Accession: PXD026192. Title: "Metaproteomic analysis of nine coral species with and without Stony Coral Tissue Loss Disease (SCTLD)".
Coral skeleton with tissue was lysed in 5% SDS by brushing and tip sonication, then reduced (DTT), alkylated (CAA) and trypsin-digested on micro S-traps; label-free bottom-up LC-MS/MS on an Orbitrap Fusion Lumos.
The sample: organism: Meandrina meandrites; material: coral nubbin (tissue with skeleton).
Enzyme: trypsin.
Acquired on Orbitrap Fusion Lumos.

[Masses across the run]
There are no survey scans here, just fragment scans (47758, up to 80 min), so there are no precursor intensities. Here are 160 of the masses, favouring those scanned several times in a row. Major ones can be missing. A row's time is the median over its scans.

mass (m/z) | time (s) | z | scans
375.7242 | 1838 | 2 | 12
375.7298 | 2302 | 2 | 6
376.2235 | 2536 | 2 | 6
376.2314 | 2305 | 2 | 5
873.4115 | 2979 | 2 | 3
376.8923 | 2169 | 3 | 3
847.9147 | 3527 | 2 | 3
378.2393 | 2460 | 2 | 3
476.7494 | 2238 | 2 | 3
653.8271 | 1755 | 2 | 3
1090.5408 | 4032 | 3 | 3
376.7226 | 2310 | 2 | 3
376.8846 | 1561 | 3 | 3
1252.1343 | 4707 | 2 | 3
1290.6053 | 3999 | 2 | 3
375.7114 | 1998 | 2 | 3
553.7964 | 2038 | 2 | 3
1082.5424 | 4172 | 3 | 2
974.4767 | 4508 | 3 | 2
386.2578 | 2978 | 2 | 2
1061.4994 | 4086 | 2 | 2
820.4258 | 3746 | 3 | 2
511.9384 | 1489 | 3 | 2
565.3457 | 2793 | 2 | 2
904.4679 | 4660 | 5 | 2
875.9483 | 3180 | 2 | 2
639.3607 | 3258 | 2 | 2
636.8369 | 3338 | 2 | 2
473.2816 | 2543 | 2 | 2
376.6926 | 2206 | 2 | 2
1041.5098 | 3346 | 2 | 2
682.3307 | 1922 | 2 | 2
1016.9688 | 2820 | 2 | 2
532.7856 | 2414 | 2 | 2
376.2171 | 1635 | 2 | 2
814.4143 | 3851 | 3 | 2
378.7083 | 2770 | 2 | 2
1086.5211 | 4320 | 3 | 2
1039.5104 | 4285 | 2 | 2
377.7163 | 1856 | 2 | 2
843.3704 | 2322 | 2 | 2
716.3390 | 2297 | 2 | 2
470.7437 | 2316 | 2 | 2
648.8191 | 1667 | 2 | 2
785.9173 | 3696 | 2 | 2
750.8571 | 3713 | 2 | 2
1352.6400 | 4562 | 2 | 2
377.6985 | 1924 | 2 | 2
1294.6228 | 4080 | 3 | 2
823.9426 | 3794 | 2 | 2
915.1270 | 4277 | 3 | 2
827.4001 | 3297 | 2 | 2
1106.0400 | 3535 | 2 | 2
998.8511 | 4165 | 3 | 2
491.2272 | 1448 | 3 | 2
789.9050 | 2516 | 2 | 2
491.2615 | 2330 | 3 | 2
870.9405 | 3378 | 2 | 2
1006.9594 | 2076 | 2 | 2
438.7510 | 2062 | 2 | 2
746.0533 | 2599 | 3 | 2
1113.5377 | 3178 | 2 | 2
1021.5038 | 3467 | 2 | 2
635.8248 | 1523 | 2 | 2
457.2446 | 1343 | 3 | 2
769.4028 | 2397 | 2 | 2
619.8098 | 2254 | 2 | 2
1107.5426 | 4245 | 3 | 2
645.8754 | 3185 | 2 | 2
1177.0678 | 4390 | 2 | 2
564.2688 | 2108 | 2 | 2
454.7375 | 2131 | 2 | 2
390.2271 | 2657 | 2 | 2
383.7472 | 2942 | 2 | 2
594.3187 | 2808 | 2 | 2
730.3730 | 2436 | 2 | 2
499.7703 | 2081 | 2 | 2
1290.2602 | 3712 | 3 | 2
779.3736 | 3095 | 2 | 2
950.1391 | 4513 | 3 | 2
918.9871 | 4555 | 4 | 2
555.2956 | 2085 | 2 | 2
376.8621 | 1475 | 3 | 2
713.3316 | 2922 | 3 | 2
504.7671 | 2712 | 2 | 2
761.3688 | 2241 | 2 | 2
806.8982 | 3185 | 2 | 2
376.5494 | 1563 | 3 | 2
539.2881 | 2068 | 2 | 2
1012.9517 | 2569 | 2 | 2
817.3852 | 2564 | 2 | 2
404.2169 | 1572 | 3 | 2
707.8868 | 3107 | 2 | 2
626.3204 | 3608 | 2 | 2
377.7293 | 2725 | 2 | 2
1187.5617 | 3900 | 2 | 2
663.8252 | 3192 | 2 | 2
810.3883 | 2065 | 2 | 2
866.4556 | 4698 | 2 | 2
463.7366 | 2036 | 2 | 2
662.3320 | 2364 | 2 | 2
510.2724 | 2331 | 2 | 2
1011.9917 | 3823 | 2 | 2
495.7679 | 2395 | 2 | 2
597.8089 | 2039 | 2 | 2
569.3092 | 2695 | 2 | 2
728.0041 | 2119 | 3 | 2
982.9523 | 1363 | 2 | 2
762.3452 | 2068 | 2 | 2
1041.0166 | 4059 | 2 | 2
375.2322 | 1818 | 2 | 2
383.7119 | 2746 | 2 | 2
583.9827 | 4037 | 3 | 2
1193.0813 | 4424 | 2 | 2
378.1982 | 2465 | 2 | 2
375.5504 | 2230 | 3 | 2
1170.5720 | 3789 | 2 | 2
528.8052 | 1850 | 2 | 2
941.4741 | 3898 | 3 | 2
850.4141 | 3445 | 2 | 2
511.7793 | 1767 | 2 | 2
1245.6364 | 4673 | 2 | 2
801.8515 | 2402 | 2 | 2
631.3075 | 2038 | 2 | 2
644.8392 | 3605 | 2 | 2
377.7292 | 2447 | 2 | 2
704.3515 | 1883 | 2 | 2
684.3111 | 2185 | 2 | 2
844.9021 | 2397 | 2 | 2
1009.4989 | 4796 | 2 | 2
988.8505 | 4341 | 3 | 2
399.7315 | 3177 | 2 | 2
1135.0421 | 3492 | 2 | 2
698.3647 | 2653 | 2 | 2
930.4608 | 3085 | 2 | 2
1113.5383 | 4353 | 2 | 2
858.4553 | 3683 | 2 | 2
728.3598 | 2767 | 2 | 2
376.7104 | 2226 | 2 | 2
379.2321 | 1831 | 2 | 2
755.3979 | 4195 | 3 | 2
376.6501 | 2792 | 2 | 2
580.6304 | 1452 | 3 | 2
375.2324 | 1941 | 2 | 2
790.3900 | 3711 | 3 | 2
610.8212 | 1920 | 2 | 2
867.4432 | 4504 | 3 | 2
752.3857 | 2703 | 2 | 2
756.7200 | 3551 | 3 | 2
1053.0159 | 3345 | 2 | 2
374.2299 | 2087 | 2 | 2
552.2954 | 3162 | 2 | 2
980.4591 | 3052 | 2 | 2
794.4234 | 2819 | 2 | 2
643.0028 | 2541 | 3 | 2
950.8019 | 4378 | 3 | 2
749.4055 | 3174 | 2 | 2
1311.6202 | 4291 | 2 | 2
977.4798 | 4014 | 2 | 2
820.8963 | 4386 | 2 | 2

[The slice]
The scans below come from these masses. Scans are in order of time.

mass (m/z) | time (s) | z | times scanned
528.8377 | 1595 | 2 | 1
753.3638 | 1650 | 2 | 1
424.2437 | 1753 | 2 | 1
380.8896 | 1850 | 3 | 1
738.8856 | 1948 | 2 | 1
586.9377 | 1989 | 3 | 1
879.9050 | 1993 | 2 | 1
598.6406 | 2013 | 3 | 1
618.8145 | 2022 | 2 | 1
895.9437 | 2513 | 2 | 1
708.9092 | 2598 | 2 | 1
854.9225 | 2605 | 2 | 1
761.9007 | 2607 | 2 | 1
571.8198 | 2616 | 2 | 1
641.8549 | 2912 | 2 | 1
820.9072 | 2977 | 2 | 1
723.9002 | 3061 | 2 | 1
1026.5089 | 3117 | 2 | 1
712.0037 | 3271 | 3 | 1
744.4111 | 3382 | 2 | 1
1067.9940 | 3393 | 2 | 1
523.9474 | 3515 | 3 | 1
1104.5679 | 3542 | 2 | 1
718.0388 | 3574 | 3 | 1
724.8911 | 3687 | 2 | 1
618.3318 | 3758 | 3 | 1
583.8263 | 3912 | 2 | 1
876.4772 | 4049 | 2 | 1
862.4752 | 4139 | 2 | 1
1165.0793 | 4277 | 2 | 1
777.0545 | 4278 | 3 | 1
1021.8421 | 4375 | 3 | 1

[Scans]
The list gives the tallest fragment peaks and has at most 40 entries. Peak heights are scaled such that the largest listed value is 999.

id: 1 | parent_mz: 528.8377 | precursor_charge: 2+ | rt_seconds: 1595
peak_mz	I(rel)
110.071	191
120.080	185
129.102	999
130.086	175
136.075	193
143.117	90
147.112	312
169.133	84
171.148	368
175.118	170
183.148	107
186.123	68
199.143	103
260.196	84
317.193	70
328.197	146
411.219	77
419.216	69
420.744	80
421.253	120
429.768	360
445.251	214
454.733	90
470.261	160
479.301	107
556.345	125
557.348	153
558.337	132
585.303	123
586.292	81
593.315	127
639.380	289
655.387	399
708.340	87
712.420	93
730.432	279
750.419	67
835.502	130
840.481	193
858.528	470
Proposed peptide: VVKEEVLLK
How sure: 0.99
Matched peaks:
- 129.102: y1-H2O
- 130.086: y1-NH3
- 147.112: y1
- 171.148: a2
- 199.143: b2
- 260.196: y2
- 421.253: y7-NH3 2+
- 429.768: y7 2+
- 479.301: y8 2+
- 712.420: y6-H2O
- 730.432: y6
- 858.528: y7

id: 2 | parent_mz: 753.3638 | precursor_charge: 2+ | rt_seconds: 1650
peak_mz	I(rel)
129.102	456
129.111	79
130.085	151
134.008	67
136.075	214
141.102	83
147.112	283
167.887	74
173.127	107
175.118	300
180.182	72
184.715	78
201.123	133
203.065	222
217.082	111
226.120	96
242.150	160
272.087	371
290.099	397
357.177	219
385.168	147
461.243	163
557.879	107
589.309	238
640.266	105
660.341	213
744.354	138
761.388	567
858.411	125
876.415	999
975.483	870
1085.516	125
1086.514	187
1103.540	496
Proposed peptide: SDSLQVN[Deamidated]TAQSQAR
How sure: 0.99
Matched peaks:
- 173.127: int SL-CO
- 175.118: y1
- 201.123: int SL
- 203.065: b2
- 217.082: int N[Deamidated]T
- 242.150: int LQ
- 272.087: b3-H2O
- 290.099: b3
- 385.168: b4-H2O
- 461.243: y4
- 589.309: y5
- 660.341: y6
- 744.354: p-H2O 2+
- 761.388: y7
- 858.411: y8-H2O
- 876.415: y8
- 975.483: y9
- 1086.514: y10-NH3
- 1103.540: y10

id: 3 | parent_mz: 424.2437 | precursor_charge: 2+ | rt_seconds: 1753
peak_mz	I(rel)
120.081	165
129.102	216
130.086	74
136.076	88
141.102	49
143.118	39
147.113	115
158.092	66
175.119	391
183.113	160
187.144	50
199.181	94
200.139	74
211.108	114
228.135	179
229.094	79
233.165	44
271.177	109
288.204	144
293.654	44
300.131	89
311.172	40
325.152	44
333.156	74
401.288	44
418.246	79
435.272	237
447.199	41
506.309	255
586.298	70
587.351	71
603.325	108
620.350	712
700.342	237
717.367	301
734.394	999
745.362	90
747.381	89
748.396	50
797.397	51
Proposed peptide: INNAFIR
How sure: 0.99
Matched peaks:
- 120.081: imm. F
- 158.092: y1-NH3
- 175.119: y1
- 200.139: a2
- 211.108: b2-NH3
- 228.135: b2
- 229.094: int NN
- 271.177: y2-NH3
- 288.204: y2
- 300.131: int NNA
- 325.152: b3-NH3
- 333.156: int NAF
- 418.246: y3-NH3
- 435.272: y3
- 447.199: int NNAF
- 506.309: y4
- 603.325: y5-NH3
- 620.350: y5
- 717.367: y6-NH3
- 734.394: y6

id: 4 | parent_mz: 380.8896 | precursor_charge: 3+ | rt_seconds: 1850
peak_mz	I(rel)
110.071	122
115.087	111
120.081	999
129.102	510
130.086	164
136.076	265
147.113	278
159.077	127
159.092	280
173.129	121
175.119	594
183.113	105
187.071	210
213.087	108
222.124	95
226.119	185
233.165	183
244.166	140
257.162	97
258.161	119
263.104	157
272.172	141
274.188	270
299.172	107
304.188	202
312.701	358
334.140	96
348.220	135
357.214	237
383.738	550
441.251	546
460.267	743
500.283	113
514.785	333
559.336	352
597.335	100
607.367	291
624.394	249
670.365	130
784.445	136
Proposed peptide: LKDPQVWVR
How sure: 0.99
Matched peaks:
- 159.092: imm. W
- 175.119: y1
- 222.124: y3-NH3 2+
- 257.162: y2-NH3
- 274.188: y2
- 357.214: b3
- 460.267: y3
- 559.336: y4
- 670.365: y5-NH3
- 784.445: y6

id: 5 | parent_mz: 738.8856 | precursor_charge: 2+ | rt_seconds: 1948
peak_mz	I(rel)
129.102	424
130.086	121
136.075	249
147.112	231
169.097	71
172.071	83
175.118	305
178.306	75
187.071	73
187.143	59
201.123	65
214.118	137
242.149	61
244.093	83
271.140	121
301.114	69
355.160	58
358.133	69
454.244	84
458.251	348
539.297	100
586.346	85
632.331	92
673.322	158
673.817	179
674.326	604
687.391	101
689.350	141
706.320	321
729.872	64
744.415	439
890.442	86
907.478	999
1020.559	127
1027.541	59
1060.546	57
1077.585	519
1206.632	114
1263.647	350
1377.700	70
Proposed peptide: VNGEGIYGTKPWR
How sure: 0.99
Matched peaks:
- 136.075: imm. Y
- 172.071: int NG
- 175.118: y1
- 187.071: int GE
- 214.118: b2
- 244.093: int GEG
- 271.140: b3
- 301.114: int NGE
- 358.133: int NGEG
- 454.244: y7 2+
- 458.251: y3
- 539.297: y9 2+
- 586.346: y4
- 632.331: y11 2+
- 687.391: y5
- 689.350: y12 2+
- 729.872: p-H2O 2+
- 744.415: y6
- 890.442: y7-NH3
- 907.478: y7
- 1020.559: y8
- 1060.546: y9-NH3
- 1077.585: y9
- 1206.632: y10
- 1263.647: y11
- 1377.700: y12

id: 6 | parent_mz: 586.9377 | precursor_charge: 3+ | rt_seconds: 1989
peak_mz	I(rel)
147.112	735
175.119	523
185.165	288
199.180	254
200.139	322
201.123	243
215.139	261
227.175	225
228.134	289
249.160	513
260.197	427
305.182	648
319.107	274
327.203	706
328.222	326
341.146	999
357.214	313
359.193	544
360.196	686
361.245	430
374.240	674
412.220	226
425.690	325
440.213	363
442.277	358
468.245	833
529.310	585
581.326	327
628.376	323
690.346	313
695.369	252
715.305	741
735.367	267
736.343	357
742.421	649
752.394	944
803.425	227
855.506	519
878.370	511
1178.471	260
Proposed peptide: YLEHGDYEGNLYGTK
How sure: 0.99
Matched peaks:
- 147.112: y1
- 249.160: a2
- 305.182: y3
- 468.245: y4
- 581.326: y5
- 695.369: y6
- 715.305: b6
- 735.367: y7-NH3
- 752.394: y7
- 878.370: b7
- 1178.471: b10

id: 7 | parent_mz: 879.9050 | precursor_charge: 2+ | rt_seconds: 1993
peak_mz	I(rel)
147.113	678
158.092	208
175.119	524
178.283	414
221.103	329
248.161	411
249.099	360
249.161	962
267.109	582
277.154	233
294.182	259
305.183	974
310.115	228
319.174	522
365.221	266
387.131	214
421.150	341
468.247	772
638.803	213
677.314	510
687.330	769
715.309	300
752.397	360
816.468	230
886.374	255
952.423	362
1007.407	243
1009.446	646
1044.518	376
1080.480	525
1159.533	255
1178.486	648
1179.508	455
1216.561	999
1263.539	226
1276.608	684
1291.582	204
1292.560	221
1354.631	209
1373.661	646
Same neutral mass as scan 6, in a different charge state and at about the same time. Recurring here: that scan's b6, b10, y1, y3, y4 and y7.
Proposed peptide: YLEHGDYEGNLYGTK
How sure: 0.99
Matched peaks:
- 147.113: y1
- 248.161: y2
- 249.099: int EH-H2O
- 249.161: a2
- 267.109: int EH
- 277.154: b2
- 305.183: y3
- 310.115: int HGD
- 468.247: y4
- 677.314: y12 2+
- 715.309: b6
- 752.397: y7
- 1007.407: b8
- 1044.518: y9
- 1159.533: y10
- 1178.486: b10
- 1216.561: y11
- 1291.582: b11

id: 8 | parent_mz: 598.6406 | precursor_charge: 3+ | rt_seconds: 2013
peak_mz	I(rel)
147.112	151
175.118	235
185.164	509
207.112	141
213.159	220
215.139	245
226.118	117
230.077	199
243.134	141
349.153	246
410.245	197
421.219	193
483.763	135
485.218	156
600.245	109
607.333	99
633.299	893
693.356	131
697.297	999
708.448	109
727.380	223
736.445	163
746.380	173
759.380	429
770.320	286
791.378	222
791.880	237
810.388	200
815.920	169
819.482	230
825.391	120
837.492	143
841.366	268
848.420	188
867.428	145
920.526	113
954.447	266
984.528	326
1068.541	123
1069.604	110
Proposed peptide: VLARPQATM[Oxidation]LPDM[Oxidation]YR
How sure: 0.99
Matched peaks:
- 175.118: y1
- 185.164: a2
- 213.159: b2
- 226.118: int PQ
- 349.153: y5 2+
- 410.245: b8-H2O 2+
- 421.219: y3-CH4SO
- 483.763: b9-H2O 2+
- 485.218: y3
- 600.245: y4
- 633.299: y5-CH4SO
- 697.297: y5
- 708.448: a7
- 736.445: b7
- 746.380: y6-CH4SO
- 759.380: y13-CH4SO 2+
- 791.378: y13 2+
- 791.880: y13 2+ iso1
- 810.388: y6
- 819.482: b8-H2O
- 837.492: b8
- 920.526: b9-CH4SO
- 984.528: b9

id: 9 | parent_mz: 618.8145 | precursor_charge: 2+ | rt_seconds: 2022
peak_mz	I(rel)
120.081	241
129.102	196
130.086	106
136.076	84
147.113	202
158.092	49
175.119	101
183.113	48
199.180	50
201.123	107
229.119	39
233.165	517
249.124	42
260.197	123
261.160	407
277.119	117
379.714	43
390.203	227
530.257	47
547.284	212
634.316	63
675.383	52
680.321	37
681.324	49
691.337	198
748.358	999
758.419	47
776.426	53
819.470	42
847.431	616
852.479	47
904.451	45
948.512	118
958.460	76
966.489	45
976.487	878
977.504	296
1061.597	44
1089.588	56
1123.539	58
Proposed peptide: LFEVGGSPSSTR
How sure: 0.99
Matched peaks:
- 120.081: imm. F
- 158.092: y1-NH3
- 175.119: y1
- 201.123: int EV-CO
- 229.119: int EV
- 233.165: a2
- 249.124: int FE-CO
- 261.160: b2
- 277.119: int FE
- 390.203: b3
- 530.257: y5-NH3
- 547.284: y5
- 634.316: y6
- 691.337: y7
- 748.358: y8
- 847.431: y9
- 958.460: y10-H2O
- 1123.539: y11

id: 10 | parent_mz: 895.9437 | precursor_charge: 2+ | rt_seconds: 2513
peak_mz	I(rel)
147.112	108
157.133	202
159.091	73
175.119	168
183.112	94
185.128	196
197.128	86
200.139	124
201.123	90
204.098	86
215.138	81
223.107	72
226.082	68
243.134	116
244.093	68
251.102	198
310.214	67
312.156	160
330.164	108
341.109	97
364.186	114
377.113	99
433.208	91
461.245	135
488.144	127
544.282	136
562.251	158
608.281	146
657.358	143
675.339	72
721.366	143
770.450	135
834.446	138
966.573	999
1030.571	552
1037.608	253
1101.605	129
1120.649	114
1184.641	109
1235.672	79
Proposed peptide: ALENDM[Oxidation]APVLIM[Oxidation]ATNR
How sure: 0.99
Matched peaks:
- 157.133: a2
- 175.119: y1
- 185.128: b2
- 310.214: int PVL
- 377.113: int NDM[Oxidation]
- 433.208: int IM[Oxidation]AT
- 461.245: y4
- 544.282: y5-CH4SO
- 608.281: y5
- 721.366: y6
- 770.450: y7-CH4SO
- 834.446: y7
- 966.573: y9-CH4SO
- 1030.571: y9
- 1037.608: y10-CH4SO
- 1101.605: y10
- 1184.641: y11-CH4SO

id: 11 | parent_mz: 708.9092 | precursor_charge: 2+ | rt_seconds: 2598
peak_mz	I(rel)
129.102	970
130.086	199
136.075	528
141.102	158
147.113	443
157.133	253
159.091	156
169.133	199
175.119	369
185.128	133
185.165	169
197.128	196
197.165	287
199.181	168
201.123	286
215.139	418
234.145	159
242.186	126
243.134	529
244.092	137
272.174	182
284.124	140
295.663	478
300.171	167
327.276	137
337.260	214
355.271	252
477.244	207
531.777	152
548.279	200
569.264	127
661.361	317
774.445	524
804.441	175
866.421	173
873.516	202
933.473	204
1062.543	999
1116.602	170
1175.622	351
Proposed peptide: KLLPVEENFLSK
How sure: 0.90
Matched peaks:
- 129.102: y1-H2O
- 130.086: y1-NH3
- 147.113: y1
- 234.145: y2
- 242.186: b2
- 327.276: a3
- 337.260: b3-H2O
- 355.271: b3
- 531.777: y9 2+
- 866.421: y7
- 1062.543: y9
- 1175.622: y10

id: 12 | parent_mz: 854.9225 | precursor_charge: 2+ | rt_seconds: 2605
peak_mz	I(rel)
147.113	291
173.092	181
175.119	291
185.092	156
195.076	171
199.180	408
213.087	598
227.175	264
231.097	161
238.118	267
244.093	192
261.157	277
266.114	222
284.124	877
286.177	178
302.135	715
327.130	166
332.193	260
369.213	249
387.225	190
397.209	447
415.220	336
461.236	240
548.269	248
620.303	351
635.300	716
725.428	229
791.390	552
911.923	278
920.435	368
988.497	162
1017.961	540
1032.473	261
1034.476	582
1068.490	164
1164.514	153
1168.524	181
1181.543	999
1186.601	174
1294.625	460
Proposed peptide: ETALLFNEGVSSEANK
How sure: 0.99
Matched peaks:
- 147.113: y1
- 173.092: int TA
- 199.180: int LL-CO
- 213.087: b2-H2O
- 227.175: int LL
- 231.097: b2
- 244.093: int NE
- 261.157: y2
- 284.124: b3-H2O
- 286.177: int TAL
- 302.135: b3
- 332.193: y3
- 387.225: a4
- 397.209: b4-H2O
- 415.220: b4
- 461.236: y4
- 548.269: y5
- 635.300: y6
- 791.390: y8
- 920.435: y9
- 1034.476: y10
- 1164.514: y11-NH3
- 1181.543: y11
- 1294.625: y12

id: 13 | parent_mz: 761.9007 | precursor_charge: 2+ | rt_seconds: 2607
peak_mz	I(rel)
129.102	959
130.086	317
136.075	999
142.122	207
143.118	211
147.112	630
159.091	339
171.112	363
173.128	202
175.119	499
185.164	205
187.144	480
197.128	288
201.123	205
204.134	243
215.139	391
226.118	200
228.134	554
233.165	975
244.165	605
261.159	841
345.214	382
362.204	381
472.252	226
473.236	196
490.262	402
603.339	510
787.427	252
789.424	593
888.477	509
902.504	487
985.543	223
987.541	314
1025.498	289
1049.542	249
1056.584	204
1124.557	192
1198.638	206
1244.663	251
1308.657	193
Proposed peptide: LTSTAM[Oxidation]LWLQTNK
How sure: 0.99
Matched peaks:
- 129.102: y1-H2O
- 130.086: y1-NH3
- 147.112: y1
- 159.091: imm. W
- 187.144: a2
- 197.128: b2-H2O
- 215.139: b2
- 261.159: y2
- 362.204: y3
- 472.252: y4-H2O
- 473.236: y4-NH3
- 490.262: y4
- 603.339: y5
- 789.424: y6
- 902.504: y7
- 985.543: y8-CH4SO
- 1049.542: y8
- 1056.584: y9-CH4SO
- 1198.638: b11-CH4SO
- 1244.663: y11-CH4SO
- 1308.657: y11

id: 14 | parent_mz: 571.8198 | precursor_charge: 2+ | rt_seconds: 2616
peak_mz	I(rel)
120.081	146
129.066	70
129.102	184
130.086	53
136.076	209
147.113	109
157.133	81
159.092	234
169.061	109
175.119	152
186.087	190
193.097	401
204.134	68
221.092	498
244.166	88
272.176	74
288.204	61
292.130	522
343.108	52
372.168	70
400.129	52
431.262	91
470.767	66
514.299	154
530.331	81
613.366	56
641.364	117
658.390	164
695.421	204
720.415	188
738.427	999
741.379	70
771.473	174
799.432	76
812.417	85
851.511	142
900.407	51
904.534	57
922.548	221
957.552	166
Proposed peptide: GQWIQVNLGK
How sure: 0.99
Matched peaks:
- 129.102: y1-H2O
- 130.086: y1-NH3
- 147.113: y1
- 159.092: imm. W
- 169.061: b2-NH3
- 186.087: b2
- 204.134: y2
- 372.168: b3
- 431.262: y4
- 470.767: y8-NH3 2+
- 530.331: y5
- 641.364: y6-NH3
- 658.390: y6
- 771.473: y7
- 957.552: y8

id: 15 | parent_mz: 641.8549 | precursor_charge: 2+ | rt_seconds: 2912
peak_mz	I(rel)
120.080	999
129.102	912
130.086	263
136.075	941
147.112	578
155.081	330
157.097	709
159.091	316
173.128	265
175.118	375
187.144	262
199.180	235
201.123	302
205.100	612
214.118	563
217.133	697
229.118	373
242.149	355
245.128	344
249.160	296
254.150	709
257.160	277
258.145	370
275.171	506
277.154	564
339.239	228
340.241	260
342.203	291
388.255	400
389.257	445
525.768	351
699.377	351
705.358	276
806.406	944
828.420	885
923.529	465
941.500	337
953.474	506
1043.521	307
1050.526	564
Proposed peptide: LDLIEEAVQPR
How sure: 0.99
Matched peaks:
- 175.118: y1
- 201.123: a2
- 229.118: b2
- 342.203: b3
- 699.377: y6
- 828.420: y7
- 941.500: y8

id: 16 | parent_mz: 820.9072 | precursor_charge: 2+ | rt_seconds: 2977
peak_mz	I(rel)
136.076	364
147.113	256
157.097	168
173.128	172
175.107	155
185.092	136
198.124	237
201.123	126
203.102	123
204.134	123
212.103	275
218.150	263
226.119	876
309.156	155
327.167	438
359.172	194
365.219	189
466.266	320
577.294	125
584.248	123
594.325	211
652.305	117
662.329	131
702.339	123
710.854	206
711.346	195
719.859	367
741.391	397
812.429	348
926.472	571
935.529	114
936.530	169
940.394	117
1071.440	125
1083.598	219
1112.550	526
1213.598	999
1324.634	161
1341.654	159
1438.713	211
Proposed peptide: TTPQTWNAFQTFAK
How sure: 0.99
Matched peaks:
- 147.113: y1
- 175.107: a2
- 185.092: b2-H2O
- 198.124: int PQ-CO
- 201.123: y2-NH3
- 203.102: b2
- 218.150: y2
- 226.119: int PQ
- 309.156: int TPQ-H2O
- 327.167: int TPQ
- 365.219: y3
- 466.266: y4
- 577.294: y5-NH3
- 594.325: y5
- 662.329: y11-H2O 2+
- 710.854: y12-H2O 2+
- 711.346: y12-NH3 2+
- 719.859: y12 2+
- 741.391: y6
- 812.429: y7
- 926.472: y8
- 1112.550: y9
- 1213.598: y10
- 1324.634: y11-NH3
- 1341.654: y11
- 1438.713: y12

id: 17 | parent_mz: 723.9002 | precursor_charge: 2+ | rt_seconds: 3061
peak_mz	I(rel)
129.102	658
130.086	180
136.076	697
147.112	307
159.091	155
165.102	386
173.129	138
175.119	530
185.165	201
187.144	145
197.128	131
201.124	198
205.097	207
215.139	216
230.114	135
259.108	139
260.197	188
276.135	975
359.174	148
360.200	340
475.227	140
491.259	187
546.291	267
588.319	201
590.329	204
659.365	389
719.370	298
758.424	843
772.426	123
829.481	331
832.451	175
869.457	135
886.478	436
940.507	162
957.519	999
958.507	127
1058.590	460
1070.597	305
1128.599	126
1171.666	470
Proposed peptide: FQLTQAVLNGDLK
How sure: 0.99
Matched peaks:
- 129.102: y1-H2O
- 130.086: y1-NH3
- 147.112: y1
- 259.108: b2-NH3
- 260.197: y2
- 276.135: b2
- 546.291: y5
- 659.365: y6
- 829.481: y8
- 940.507: y9-NH3
- 957.519: y9
- 1058.590: y10
- 1171.666: y11

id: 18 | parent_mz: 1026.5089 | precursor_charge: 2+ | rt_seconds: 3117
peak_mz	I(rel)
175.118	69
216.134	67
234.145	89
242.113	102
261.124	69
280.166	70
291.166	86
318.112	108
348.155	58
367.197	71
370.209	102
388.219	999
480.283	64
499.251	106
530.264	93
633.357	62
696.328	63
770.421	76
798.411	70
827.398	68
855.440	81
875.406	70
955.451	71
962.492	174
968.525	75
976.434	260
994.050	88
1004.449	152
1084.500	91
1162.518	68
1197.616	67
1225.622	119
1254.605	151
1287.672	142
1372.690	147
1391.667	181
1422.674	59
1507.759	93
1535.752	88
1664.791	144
Proposed peptide: YPSLSIHGIEGAFYEPGSK
How sure: 0.99
Matched peaks:
- 216.134: y2-H2O
- 234.145: y2
- 242.113: int PGS
- 261.124: b2
- 291.166: y3
- 348.155: b3
- 370.209: y4-H2O
- 388.219: y4
- 499.251: y5-H2O
- 530.264: b5-H2O
- 696.328: y13 2+
- 770.421: a7
- 798.411: b7
- 827.398: y7
- 855.440: b8
- 955.451: y9
- 968.525: b9
- 1084.500: y10
- 1225.622: b12
- 1254.605: y12
- 1372.690: b13
- 1391.667: y13
- 1507.759: a14
- 1535.752: b14
- 1664.791: b15

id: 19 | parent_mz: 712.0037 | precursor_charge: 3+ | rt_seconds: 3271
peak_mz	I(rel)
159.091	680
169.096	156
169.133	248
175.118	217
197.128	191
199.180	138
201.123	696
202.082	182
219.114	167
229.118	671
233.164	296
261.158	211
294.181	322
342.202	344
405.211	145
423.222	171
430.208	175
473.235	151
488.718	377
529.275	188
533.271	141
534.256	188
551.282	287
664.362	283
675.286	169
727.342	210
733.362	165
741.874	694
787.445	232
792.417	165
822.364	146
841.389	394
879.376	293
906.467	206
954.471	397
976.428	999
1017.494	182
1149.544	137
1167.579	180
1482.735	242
Proposed peptide: ATSNVFAM[Oxidation]FDQNQIQEFK
How sure: 0.90
Matched peaks:
- 294.181: y2
- 405.211: y3-H2O
- 423.222: y3
- 473.235: b5
- 533.271: y4-H2O
- 534.256: y4-NH3
- 551.282: y4
- 664.362: y5
- 792.417: y6
- 906.467: y7
- 1017.494: y8-NH3
- 1149.544: y9

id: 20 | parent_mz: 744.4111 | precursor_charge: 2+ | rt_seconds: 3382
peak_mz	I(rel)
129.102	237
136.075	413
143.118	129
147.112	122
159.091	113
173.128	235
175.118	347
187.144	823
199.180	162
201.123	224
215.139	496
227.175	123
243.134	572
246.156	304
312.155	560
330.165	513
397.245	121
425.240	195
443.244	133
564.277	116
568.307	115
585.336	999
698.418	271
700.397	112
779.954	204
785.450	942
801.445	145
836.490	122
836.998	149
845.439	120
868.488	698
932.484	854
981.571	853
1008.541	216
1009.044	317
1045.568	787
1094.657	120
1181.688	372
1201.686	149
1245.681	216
Proposed peptide: IESILM[Oxidation]SLPLEAR
How sure: 0.99
Matched peaks:
- 173.128: int SI-CO
- 175.118: y1
- 199.180: int IL-CO
- 201.123: int SI
- 215.139: a2
- 227.175: int IL
- 243.134: b2
- 246.156: y2
- 312.155: b3-H2O
- 330.165: b3
- 425.240: b4-H2O
- 443.244: b4
- 568.307: y5-NH3
- 585.336: y5
- 698.418: y6
- 785.450: y7
- 868.488: y8-CH4SO
- 932.484: y8
- 981.571: y9-CH4SO
- 1045.568: y9
- 1094.657: y10-CH4SO
- 1181.688: y11-CH4SO
- 1245.681: y11

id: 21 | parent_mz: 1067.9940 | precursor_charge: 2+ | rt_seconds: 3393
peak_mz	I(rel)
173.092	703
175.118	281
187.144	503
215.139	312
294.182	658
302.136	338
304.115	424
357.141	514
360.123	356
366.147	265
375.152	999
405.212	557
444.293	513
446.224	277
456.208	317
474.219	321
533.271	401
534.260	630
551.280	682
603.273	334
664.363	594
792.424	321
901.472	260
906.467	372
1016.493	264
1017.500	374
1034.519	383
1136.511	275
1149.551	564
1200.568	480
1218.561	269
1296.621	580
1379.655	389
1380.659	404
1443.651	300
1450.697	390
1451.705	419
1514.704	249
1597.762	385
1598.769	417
Relative to scan 19, the neutral mass is about 0.98 Da heavier. Shared peaks include that scan's y2, y4, y5, y6, y7 and y9. Shifted by that mass: that scan's b5 to 474.219.
Proposed peptide: ATSN[Deamidated]VFAM[Oxidation]FDQNQIQEFK
How sure: 0.98
Matched peaks:
- 173.092: b2
- 294.182: y2
- 302.136: int SN[Deamidated]V
- 304.115: int TSN[Deamidated]
- 357.141: b4-H2O
- 366.147: int FAM[Oxidation]
- 375.152: b4
- 405.212: y3-H2O
- 446.224: a5
- 456.208: b5-H2O
- 474.219: b5
- 533.271: y4-H2O
- 534.260: y4-NH3
- 551.280: y4
- 603.273: b6-H2O
- 664.363: y5
- 792.424: y6
- 906.467: y7
- 1017.500: y8-NH3
- 1034.519: y8
- 1149.551: y9
- 1296.621: y10
- 1379.655: y11-CH4SO
- 1380.659: y11-CH4SO iso1
- 1443.651: y11
- 1450.697: y12-CH4SO
- 1451.705: y12-CH4SO iso1
- 1514.704: y12
- 1597.762: y13-CH4SO
- 1598.769: y13-CH4SO iso1

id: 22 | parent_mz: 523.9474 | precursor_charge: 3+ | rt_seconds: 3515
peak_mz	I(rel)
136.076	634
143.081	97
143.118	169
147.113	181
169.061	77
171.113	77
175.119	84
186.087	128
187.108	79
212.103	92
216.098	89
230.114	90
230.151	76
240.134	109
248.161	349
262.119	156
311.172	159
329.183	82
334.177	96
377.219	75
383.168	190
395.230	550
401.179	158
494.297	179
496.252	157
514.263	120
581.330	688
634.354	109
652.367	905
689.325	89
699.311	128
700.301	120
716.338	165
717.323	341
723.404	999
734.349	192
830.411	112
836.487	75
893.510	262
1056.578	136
Proposed peptide: ANNTIYGLAASVFTK
How sure: 0.99
Matched peaks:
- 136.076: imm. Y
- 143.081: int AA
- 143.118: int GL-CO
- 147.113: y1
- 169.061: b2-NH3
- 171.113: int GL
- 186.087: b2
- 187.108: int SV
- 212.103: int AAS-H2O
- 216.098: int NT
- 230.114: int AAS
- 230.151: y2-H2O
- 248.161: y2
- 311.172: int NTI-H2O
- 329.183: int NTI
- 334.177: int IYG
- 377.219: y3-H2O
- 383.168: b4-H2O
- 395.230: y3
- 401.179: b4
- 494.297: y4
- 496.252: b5-H2O
- 514.263: b5
- 581.330: y5
- 634.354: y6-H2O
- 652.367: y6
- 716.338: b7-H2O
- 717.323: b7-NH3
- 723.404: y7
- 734.349: b7
- 830.411: b8-NH3
- 836.487: y8
- 893.510: y9
- 1056.578: y10

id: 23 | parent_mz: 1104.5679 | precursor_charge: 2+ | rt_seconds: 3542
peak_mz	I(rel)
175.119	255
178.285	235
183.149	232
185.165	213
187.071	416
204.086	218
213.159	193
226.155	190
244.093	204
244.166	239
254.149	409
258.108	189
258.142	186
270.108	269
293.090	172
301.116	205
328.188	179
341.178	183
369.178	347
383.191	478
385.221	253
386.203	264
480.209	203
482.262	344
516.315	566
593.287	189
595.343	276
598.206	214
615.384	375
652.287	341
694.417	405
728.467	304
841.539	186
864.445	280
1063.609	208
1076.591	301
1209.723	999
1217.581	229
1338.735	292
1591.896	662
Proposed peptide: GEGDQEPGVEPGDVILVLQQK picked at isotope +1
How sure: 0.90
Matched peaks:
- 187.071: b2
- 244.093: b3
- 254.149: int PGV
- 258.142: y2-NH3
- 270.108: int PGD
- 301.116: int GDQ
- 328.188: int DVI
- 369.178: int PGDV
- 383.191: int EPGV
- 385.221: y3-H2O
- 386.203: y3-NH3
- 482.262: int PGDVI
- 516.315: y4
- 595.343: int PGDVIL
- 598.206: b6-H2O
- 615.384: y5
- 728.467: y6
- 1209.723: y11
- 1591.896: y15

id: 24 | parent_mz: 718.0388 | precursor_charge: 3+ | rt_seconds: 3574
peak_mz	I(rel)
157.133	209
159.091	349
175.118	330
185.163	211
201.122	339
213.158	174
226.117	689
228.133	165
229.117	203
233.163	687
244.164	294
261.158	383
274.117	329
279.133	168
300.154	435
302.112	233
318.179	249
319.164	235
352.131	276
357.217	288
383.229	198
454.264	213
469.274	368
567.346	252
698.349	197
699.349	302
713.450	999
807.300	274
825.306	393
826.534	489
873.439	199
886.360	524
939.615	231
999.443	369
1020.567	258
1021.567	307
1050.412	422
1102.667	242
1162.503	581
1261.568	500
Proposed peptide: M[Oxidation]GFAGN[Deamidated]TEPQYILPTAIAIK
How sure: 0.85
Matched peaks:
- 352.131: b3
- 383.229: int LPTA
- 454.264: int PTAIA
- 567.346: int PTAIAI
- 713.450: y7
- 825.306: b8
- 826.534: y8
- 939.615: y9
- 1050.412: b10

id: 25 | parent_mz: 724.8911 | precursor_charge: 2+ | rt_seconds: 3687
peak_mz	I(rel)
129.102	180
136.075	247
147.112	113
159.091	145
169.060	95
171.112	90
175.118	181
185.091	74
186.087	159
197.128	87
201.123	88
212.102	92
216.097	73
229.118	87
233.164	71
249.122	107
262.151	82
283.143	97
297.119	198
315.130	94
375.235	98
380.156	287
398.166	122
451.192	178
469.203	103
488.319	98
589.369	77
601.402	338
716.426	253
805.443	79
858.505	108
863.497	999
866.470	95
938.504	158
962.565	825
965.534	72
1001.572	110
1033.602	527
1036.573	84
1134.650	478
Proposed peptide: EGQTAVFDLLLSR
How sure: 0.99
Matched peaks:
- 169.060: b2-H2O
- 171.112: int AV
- 175.118: y1
- 186.087: int GQ
- 201.123: int LS
- 229.118: int DL
- 262.151: y2
- 297.119: b3-H2O
- 315.130: b3
- 375.235: y3
- 398.166: b4-H2O
- 469.203: b5-H2O
- 488.319: y4
- 601.402: y5
- 716.426: y6
- 863.497: y7
- 962.565: y8
- 1033.602: y9
- 1134.650: y10

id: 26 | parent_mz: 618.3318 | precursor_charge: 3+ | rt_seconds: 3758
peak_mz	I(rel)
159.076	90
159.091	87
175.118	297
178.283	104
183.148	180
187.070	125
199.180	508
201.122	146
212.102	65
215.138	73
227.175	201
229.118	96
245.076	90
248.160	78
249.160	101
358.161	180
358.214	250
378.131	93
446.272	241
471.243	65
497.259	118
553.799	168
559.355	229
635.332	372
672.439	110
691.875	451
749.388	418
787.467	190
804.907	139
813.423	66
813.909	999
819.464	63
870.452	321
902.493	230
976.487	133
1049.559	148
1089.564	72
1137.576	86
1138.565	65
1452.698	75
Proposed peptide: LLEDLYLYDVLRGDR
How sure: 0.99
Matched peaks:
- 175.118: y1
- 199.180: a2
- 201.122: int DL-CO
- 227.175: b2
- 229.118: int DL
- 245.076: int ED
- 358.161: int LED
- 358.214: y6 2+
- 471.243: b4
- 497.259: y8 2+
- 553.799: y9 2+
- 635.332: y10 2+
- 691.875: y11 2+
- 749.388: y12 2+
- 804.907: y13-H2O 2+
- 813.423: y7-NH3
- 813.909: y13 2+
- 870.452: y14 2+
- 976.487: y8-NH3
- 1089.564: y9-NH3
- 1138.565: b9

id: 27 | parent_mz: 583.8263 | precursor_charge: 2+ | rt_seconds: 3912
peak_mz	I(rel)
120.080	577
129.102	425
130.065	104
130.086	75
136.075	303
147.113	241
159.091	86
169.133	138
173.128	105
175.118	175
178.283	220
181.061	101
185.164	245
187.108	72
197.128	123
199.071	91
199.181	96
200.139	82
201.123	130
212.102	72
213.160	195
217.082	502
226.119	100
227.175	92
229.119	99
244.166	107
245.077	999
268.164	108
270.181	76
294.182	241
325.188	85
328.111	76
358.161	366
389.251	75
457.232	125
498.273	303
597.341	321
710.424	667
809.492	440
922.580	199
Proposed peptide: DELVIVGFFK
How sure: 0.99
Matched peaks:
- 120.080: imm. F
- 129.102: y1-H2O
- 130.086: y1-NH3
- 147.113: y1
- 185.164: int LV-CO
- 213.160: int LV
- 217.082: a2
- 245.077: b2
- 270.181: int IVG
- 294.182: y2
- 358.161: b3
- 457.232: b4
- 498.273: y4
- 597.341: y5
- 710.424: y6
- 809.492: y7
- 922.580: y8

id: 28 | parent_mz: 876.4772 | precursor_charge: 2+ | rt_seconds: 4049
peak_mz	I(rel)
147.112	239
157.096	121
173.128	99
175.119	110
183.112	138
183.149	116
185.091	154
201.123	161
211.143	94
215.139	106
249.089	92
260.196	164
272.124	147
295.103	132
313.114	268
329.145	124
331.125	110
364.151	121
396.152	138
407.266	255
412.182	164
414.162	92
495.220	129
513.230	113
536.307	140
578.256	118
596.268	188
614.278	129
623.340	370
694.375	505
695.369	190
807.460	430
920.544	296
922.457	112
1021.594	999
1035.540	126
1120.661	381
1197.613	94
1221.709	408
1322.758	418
Proposed peptide: VGDGTTTVTLLASEFLK
How sure: 0.99
Matched peaks:
- 147.112: y1
- 157.096: b2
- 173.128: int TV-CO
- 183.112: int TV-H2O
- 201.123: int TV
- 215.139: int TL
- 260.196: y2
- 272.124: b3
- 329.145: b4
- 331.125: int GDGT
- 364.151: int SEF
- 407.266: y3
- 412.182: b5-H2O
- 513.230: b6-H2O
- 536.307: y4
- 614.278: b7-H2O
- 623.340: y5
- 694.375: y6
- 807.460: y7
- 920.544: y8
- 1021.594: y9
- 1120.661: y10
- 1221.709: y11
- 1322.758: y12

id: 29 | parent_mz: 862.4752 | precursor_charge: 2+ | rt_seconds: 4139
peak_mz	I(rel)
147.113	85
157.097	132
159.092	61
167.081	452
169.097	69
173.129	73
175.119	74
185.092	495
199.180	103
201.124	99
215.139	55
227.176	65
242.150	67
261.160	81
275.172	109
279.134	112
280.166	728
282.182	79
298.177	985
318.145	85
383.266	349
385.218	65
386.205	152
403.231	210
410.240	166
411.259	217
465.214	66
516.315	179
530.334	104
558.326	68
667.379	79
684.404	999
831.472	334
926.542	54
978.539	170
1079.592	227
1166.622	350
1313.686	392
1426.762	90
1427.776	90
Proposed peptide: PSLIFSTFFPALQGAK
How sure: 0.99
Matched peaks:
- 147.113: y1
- 157.097: a2
- 167.081: b2-H2O
- 169.097: int PA
- 185.092: b2
- 199.180: int LI-CO
- 201.124: y2-NH3
- 227.176: int LI
- 242.150: int LQ
- 261.160: int IF
- 275.172: y3
- 280.166: b3-H2O
- 282.182: int PAL
- 298.177: b3
- 383.266: a4
- 385.218: y4-H2O
- 386.205: y4-NH3
- 403.231: y4
- 410.240: int PALQ
- 411.259: b4
- 516.315: y5
- 530.334: a5
- 558.326: b5
- 667.379: y7-NH3
- 684.404: y7
- 831.472: y8
- 978.539: y9
- 1079.592: y10
- 1166.622: y11
- 1313.686: y12
- 1426.762: y13
- 1427.776: y13 iso1

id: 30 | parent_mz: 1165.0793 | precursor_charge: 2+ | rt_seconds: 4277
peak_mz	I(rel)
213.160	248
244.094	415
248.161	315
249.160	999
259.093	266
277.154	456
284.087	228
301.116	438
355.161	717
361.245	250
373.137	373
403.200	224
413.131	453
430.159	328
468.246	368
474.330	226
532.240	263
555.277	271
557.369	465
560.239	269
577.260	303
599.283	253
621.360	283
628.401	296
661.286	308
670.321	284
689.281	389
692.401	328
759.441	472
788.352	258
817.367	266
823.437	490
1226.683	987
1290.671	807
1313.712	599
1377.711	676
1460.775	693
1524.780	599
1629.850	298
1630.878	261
Proposed peptide: YLGNEEVFSPEQIMAM[Oxidation]LLTK
How sure: 0.99
Matched peaks:
- 244.094: int NE
- 248.161: y2
- 249.160: a2
- 259.093: int EE
- 277.154: b2
- 301.116: int GNE
- 355.161: int PEQ
- 361.245: y3
- 373.137: int NEE
- 430.159: int GNEE
- 468.246: int PEQI
- 474.330: y4
- 557.369: y5-CH4SO
- 560.239: b5-NH3
- 577.260: b5
- 599.283: int PEQIM
- 621.360: y5
- 628.401: y6-CH4SO
- 670.321: int PEQIMA
- 689.281: b6-NH3
- 692.401: y6
- 759.441: y7-CH4SO
- 788.352: b7-NH3
- 823.437: y7
- 1226.683: y11-CH4SO
- 1290.671: y11
- 1313.712: y12-CH4SO
- 1377.711: y12
- 1460.775: y13-CH4SO
- 1524.780: y13

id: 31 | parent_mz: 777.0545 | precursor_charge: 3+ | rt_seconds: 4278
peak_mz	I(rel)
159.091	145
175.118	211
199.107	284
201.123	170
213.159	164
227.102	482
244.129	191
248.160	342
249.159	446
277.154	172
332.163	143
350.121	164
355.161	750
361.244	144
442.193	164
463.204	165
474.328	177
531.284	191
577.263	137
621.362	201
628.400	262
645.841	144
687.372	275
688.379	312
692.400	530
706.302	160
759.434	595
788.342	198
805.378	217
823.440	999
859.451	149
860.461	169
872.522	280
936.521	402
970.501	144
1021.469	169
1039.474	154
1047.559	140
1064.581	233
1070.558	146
The same neutral mass as scan 30, in a different charge state and at about the same time. Recurring here: scan 30's b2, b5, y2, y3, y4, y5, y6 and y7.
Proposed peptide: YLGNEEVFSPEQIMAM[Oxidation]LLTK
How sure: 0.99
Matched peaks:
- 199.107: int PE-CO
- 227.102: int PE
- 248.160: y2
- 249.159: a2
- 277.154: b2
- 332.163: int AM[Oxidation]L
- 350.121: int MAM[Oxidation]
- 355.161: int PEQ
- 361.244: y3
- 442.193: int SPEQ
- 463.204: int IMAM[Oxidation]
- 474.328: y4
- 577.263: b5
- 621.362: y5
- 628.400: y6-CH4SO
- 645.841: y11 2+
- 692.400: y6
- 706.302: b6
- 788.342: b7-NH3
- 805.378: b7
- 823.440: y7
- 872.522: y8-CH4SO
- 936.521: y8
- 1021.469: b9-H2O
- 1039.474: b9
- 1047.559: y9-NH3
- 1064.581: y9

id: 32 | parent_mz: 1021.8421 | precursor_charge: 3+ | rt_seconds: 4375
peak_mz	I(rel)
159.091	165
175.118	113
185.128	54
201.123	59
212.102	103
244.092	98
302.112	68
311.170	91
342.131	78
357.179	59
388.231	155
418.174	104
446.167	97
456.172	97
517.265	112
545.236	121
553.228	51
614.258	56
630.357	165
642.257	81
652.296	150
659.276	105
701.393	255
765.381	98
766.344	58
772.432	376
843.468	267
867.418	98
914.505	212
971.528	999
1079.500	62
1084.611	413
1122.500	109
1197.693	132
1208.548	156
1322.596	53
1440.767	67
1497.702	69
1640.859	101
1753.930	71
Proposed peptide: GSDWVNPEDPNVIAENELLGAAAAIEAAAR
How sure: 0.99
Matched peaks:
- 159.091: imm. W
- 175.118: y1
- 185.128: int IA
- 212.102: int NP
- 244.092: int EN
- 302.112: int DW
- 311.170: int VNP
- 342.131: int PED
- 357.179: int NEL
- 388.231: y4
- 418.174: a4
- 446.167: b4
- 456.172: int NPED
- 545.236: b5
- 553.228: int PEDPN
- 630.357: y6
- 642.257: b6-NH3
- 652.296: int PEDPNV
- 659.276: b6
- 701.393: y7
- 772.432: y8
- 843.468: y9
- 914.505: y10
- 971.528: y11
- 1084.611: y12
- 1197.693: y13
- 1440.767: y15
- 1640.859: y17
- 1753.930: y18

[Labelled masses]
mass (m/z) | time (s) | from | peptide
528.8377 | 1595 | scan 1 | VVKEEVLLK
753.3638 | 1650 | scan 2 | SDSLQVN[Deamidated]TAQSQAR
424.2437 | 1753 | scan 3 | INNAFIR
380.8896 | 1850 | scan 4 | LKDPQVWVR
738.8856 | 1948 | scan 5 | VNGEGIYGTKPWR
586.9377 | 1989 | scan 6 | YLEHGDYEGNLYGTK
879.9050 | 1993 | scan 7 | YLEHGDYEGNLYGTK
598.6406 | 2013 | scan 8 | VLARPQATM[Oxidation]LPDM[Oxidation]YR
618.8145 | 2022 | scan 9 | LFEVGGSPSSTR
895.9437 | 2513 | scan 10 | ALENDM[Oxidation]APVLIM[Oxidation]ATNR
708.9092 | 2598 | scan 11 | KLLPVEENFLSK
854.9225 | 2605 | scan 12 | ETALLFNEGVSSEANK
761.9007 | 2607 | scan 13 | LTSTAM[Oxidation]LWLQTNK
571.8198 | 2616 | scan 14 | GQWIQVNLGK
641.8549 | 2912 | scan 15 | LDLIEEAVQPR
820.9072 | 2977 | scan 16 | TTPQTWNAFQTFAK
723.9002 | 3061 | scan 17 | FQLTQAVLNGDLK
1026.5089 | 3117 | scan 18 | YPSLSIHGIEGAFYEPGSK
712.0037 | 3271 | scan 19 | ATSNVFAM[Oxidation]FDQNQIQEFK
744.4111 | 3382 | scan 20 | IESILM[Oxidation]SLPLEAR
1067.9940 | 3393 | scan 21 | ATSN[Deamidated]VFAM[Oxidation]FDQNQIQEFK
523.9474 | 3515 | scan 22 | ANNTIYGLAASVFTK
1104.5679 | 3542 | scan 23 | GEGDQEPGVEPGDVILVLQQK picked at isotope +1
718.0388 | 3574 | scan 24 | M[Oxidation]GFAGN[Deamidated]TEPQYILPTAIAIK
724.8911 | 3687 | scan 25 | EGQTAVFDLLLSR
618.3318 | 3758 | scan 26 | LLEDLYLYDVLRGDR
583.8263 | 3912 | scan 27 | DELVIVGFFK
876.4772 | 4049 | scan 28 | VGDGTTTVTLLASEFLK
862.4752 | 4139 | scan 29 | PSLIFSTFFPALQGAK
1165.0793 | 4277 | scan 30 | YLGNEEVFSPEQIMAM[Oxidation]LLTK
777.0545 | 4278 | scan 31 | YLGNEEVFSPEQIMAM[Oxidation]LLTK
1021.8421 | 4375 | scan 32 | GSDWVNPEDPNVIAENELLGAAAAIEAAAR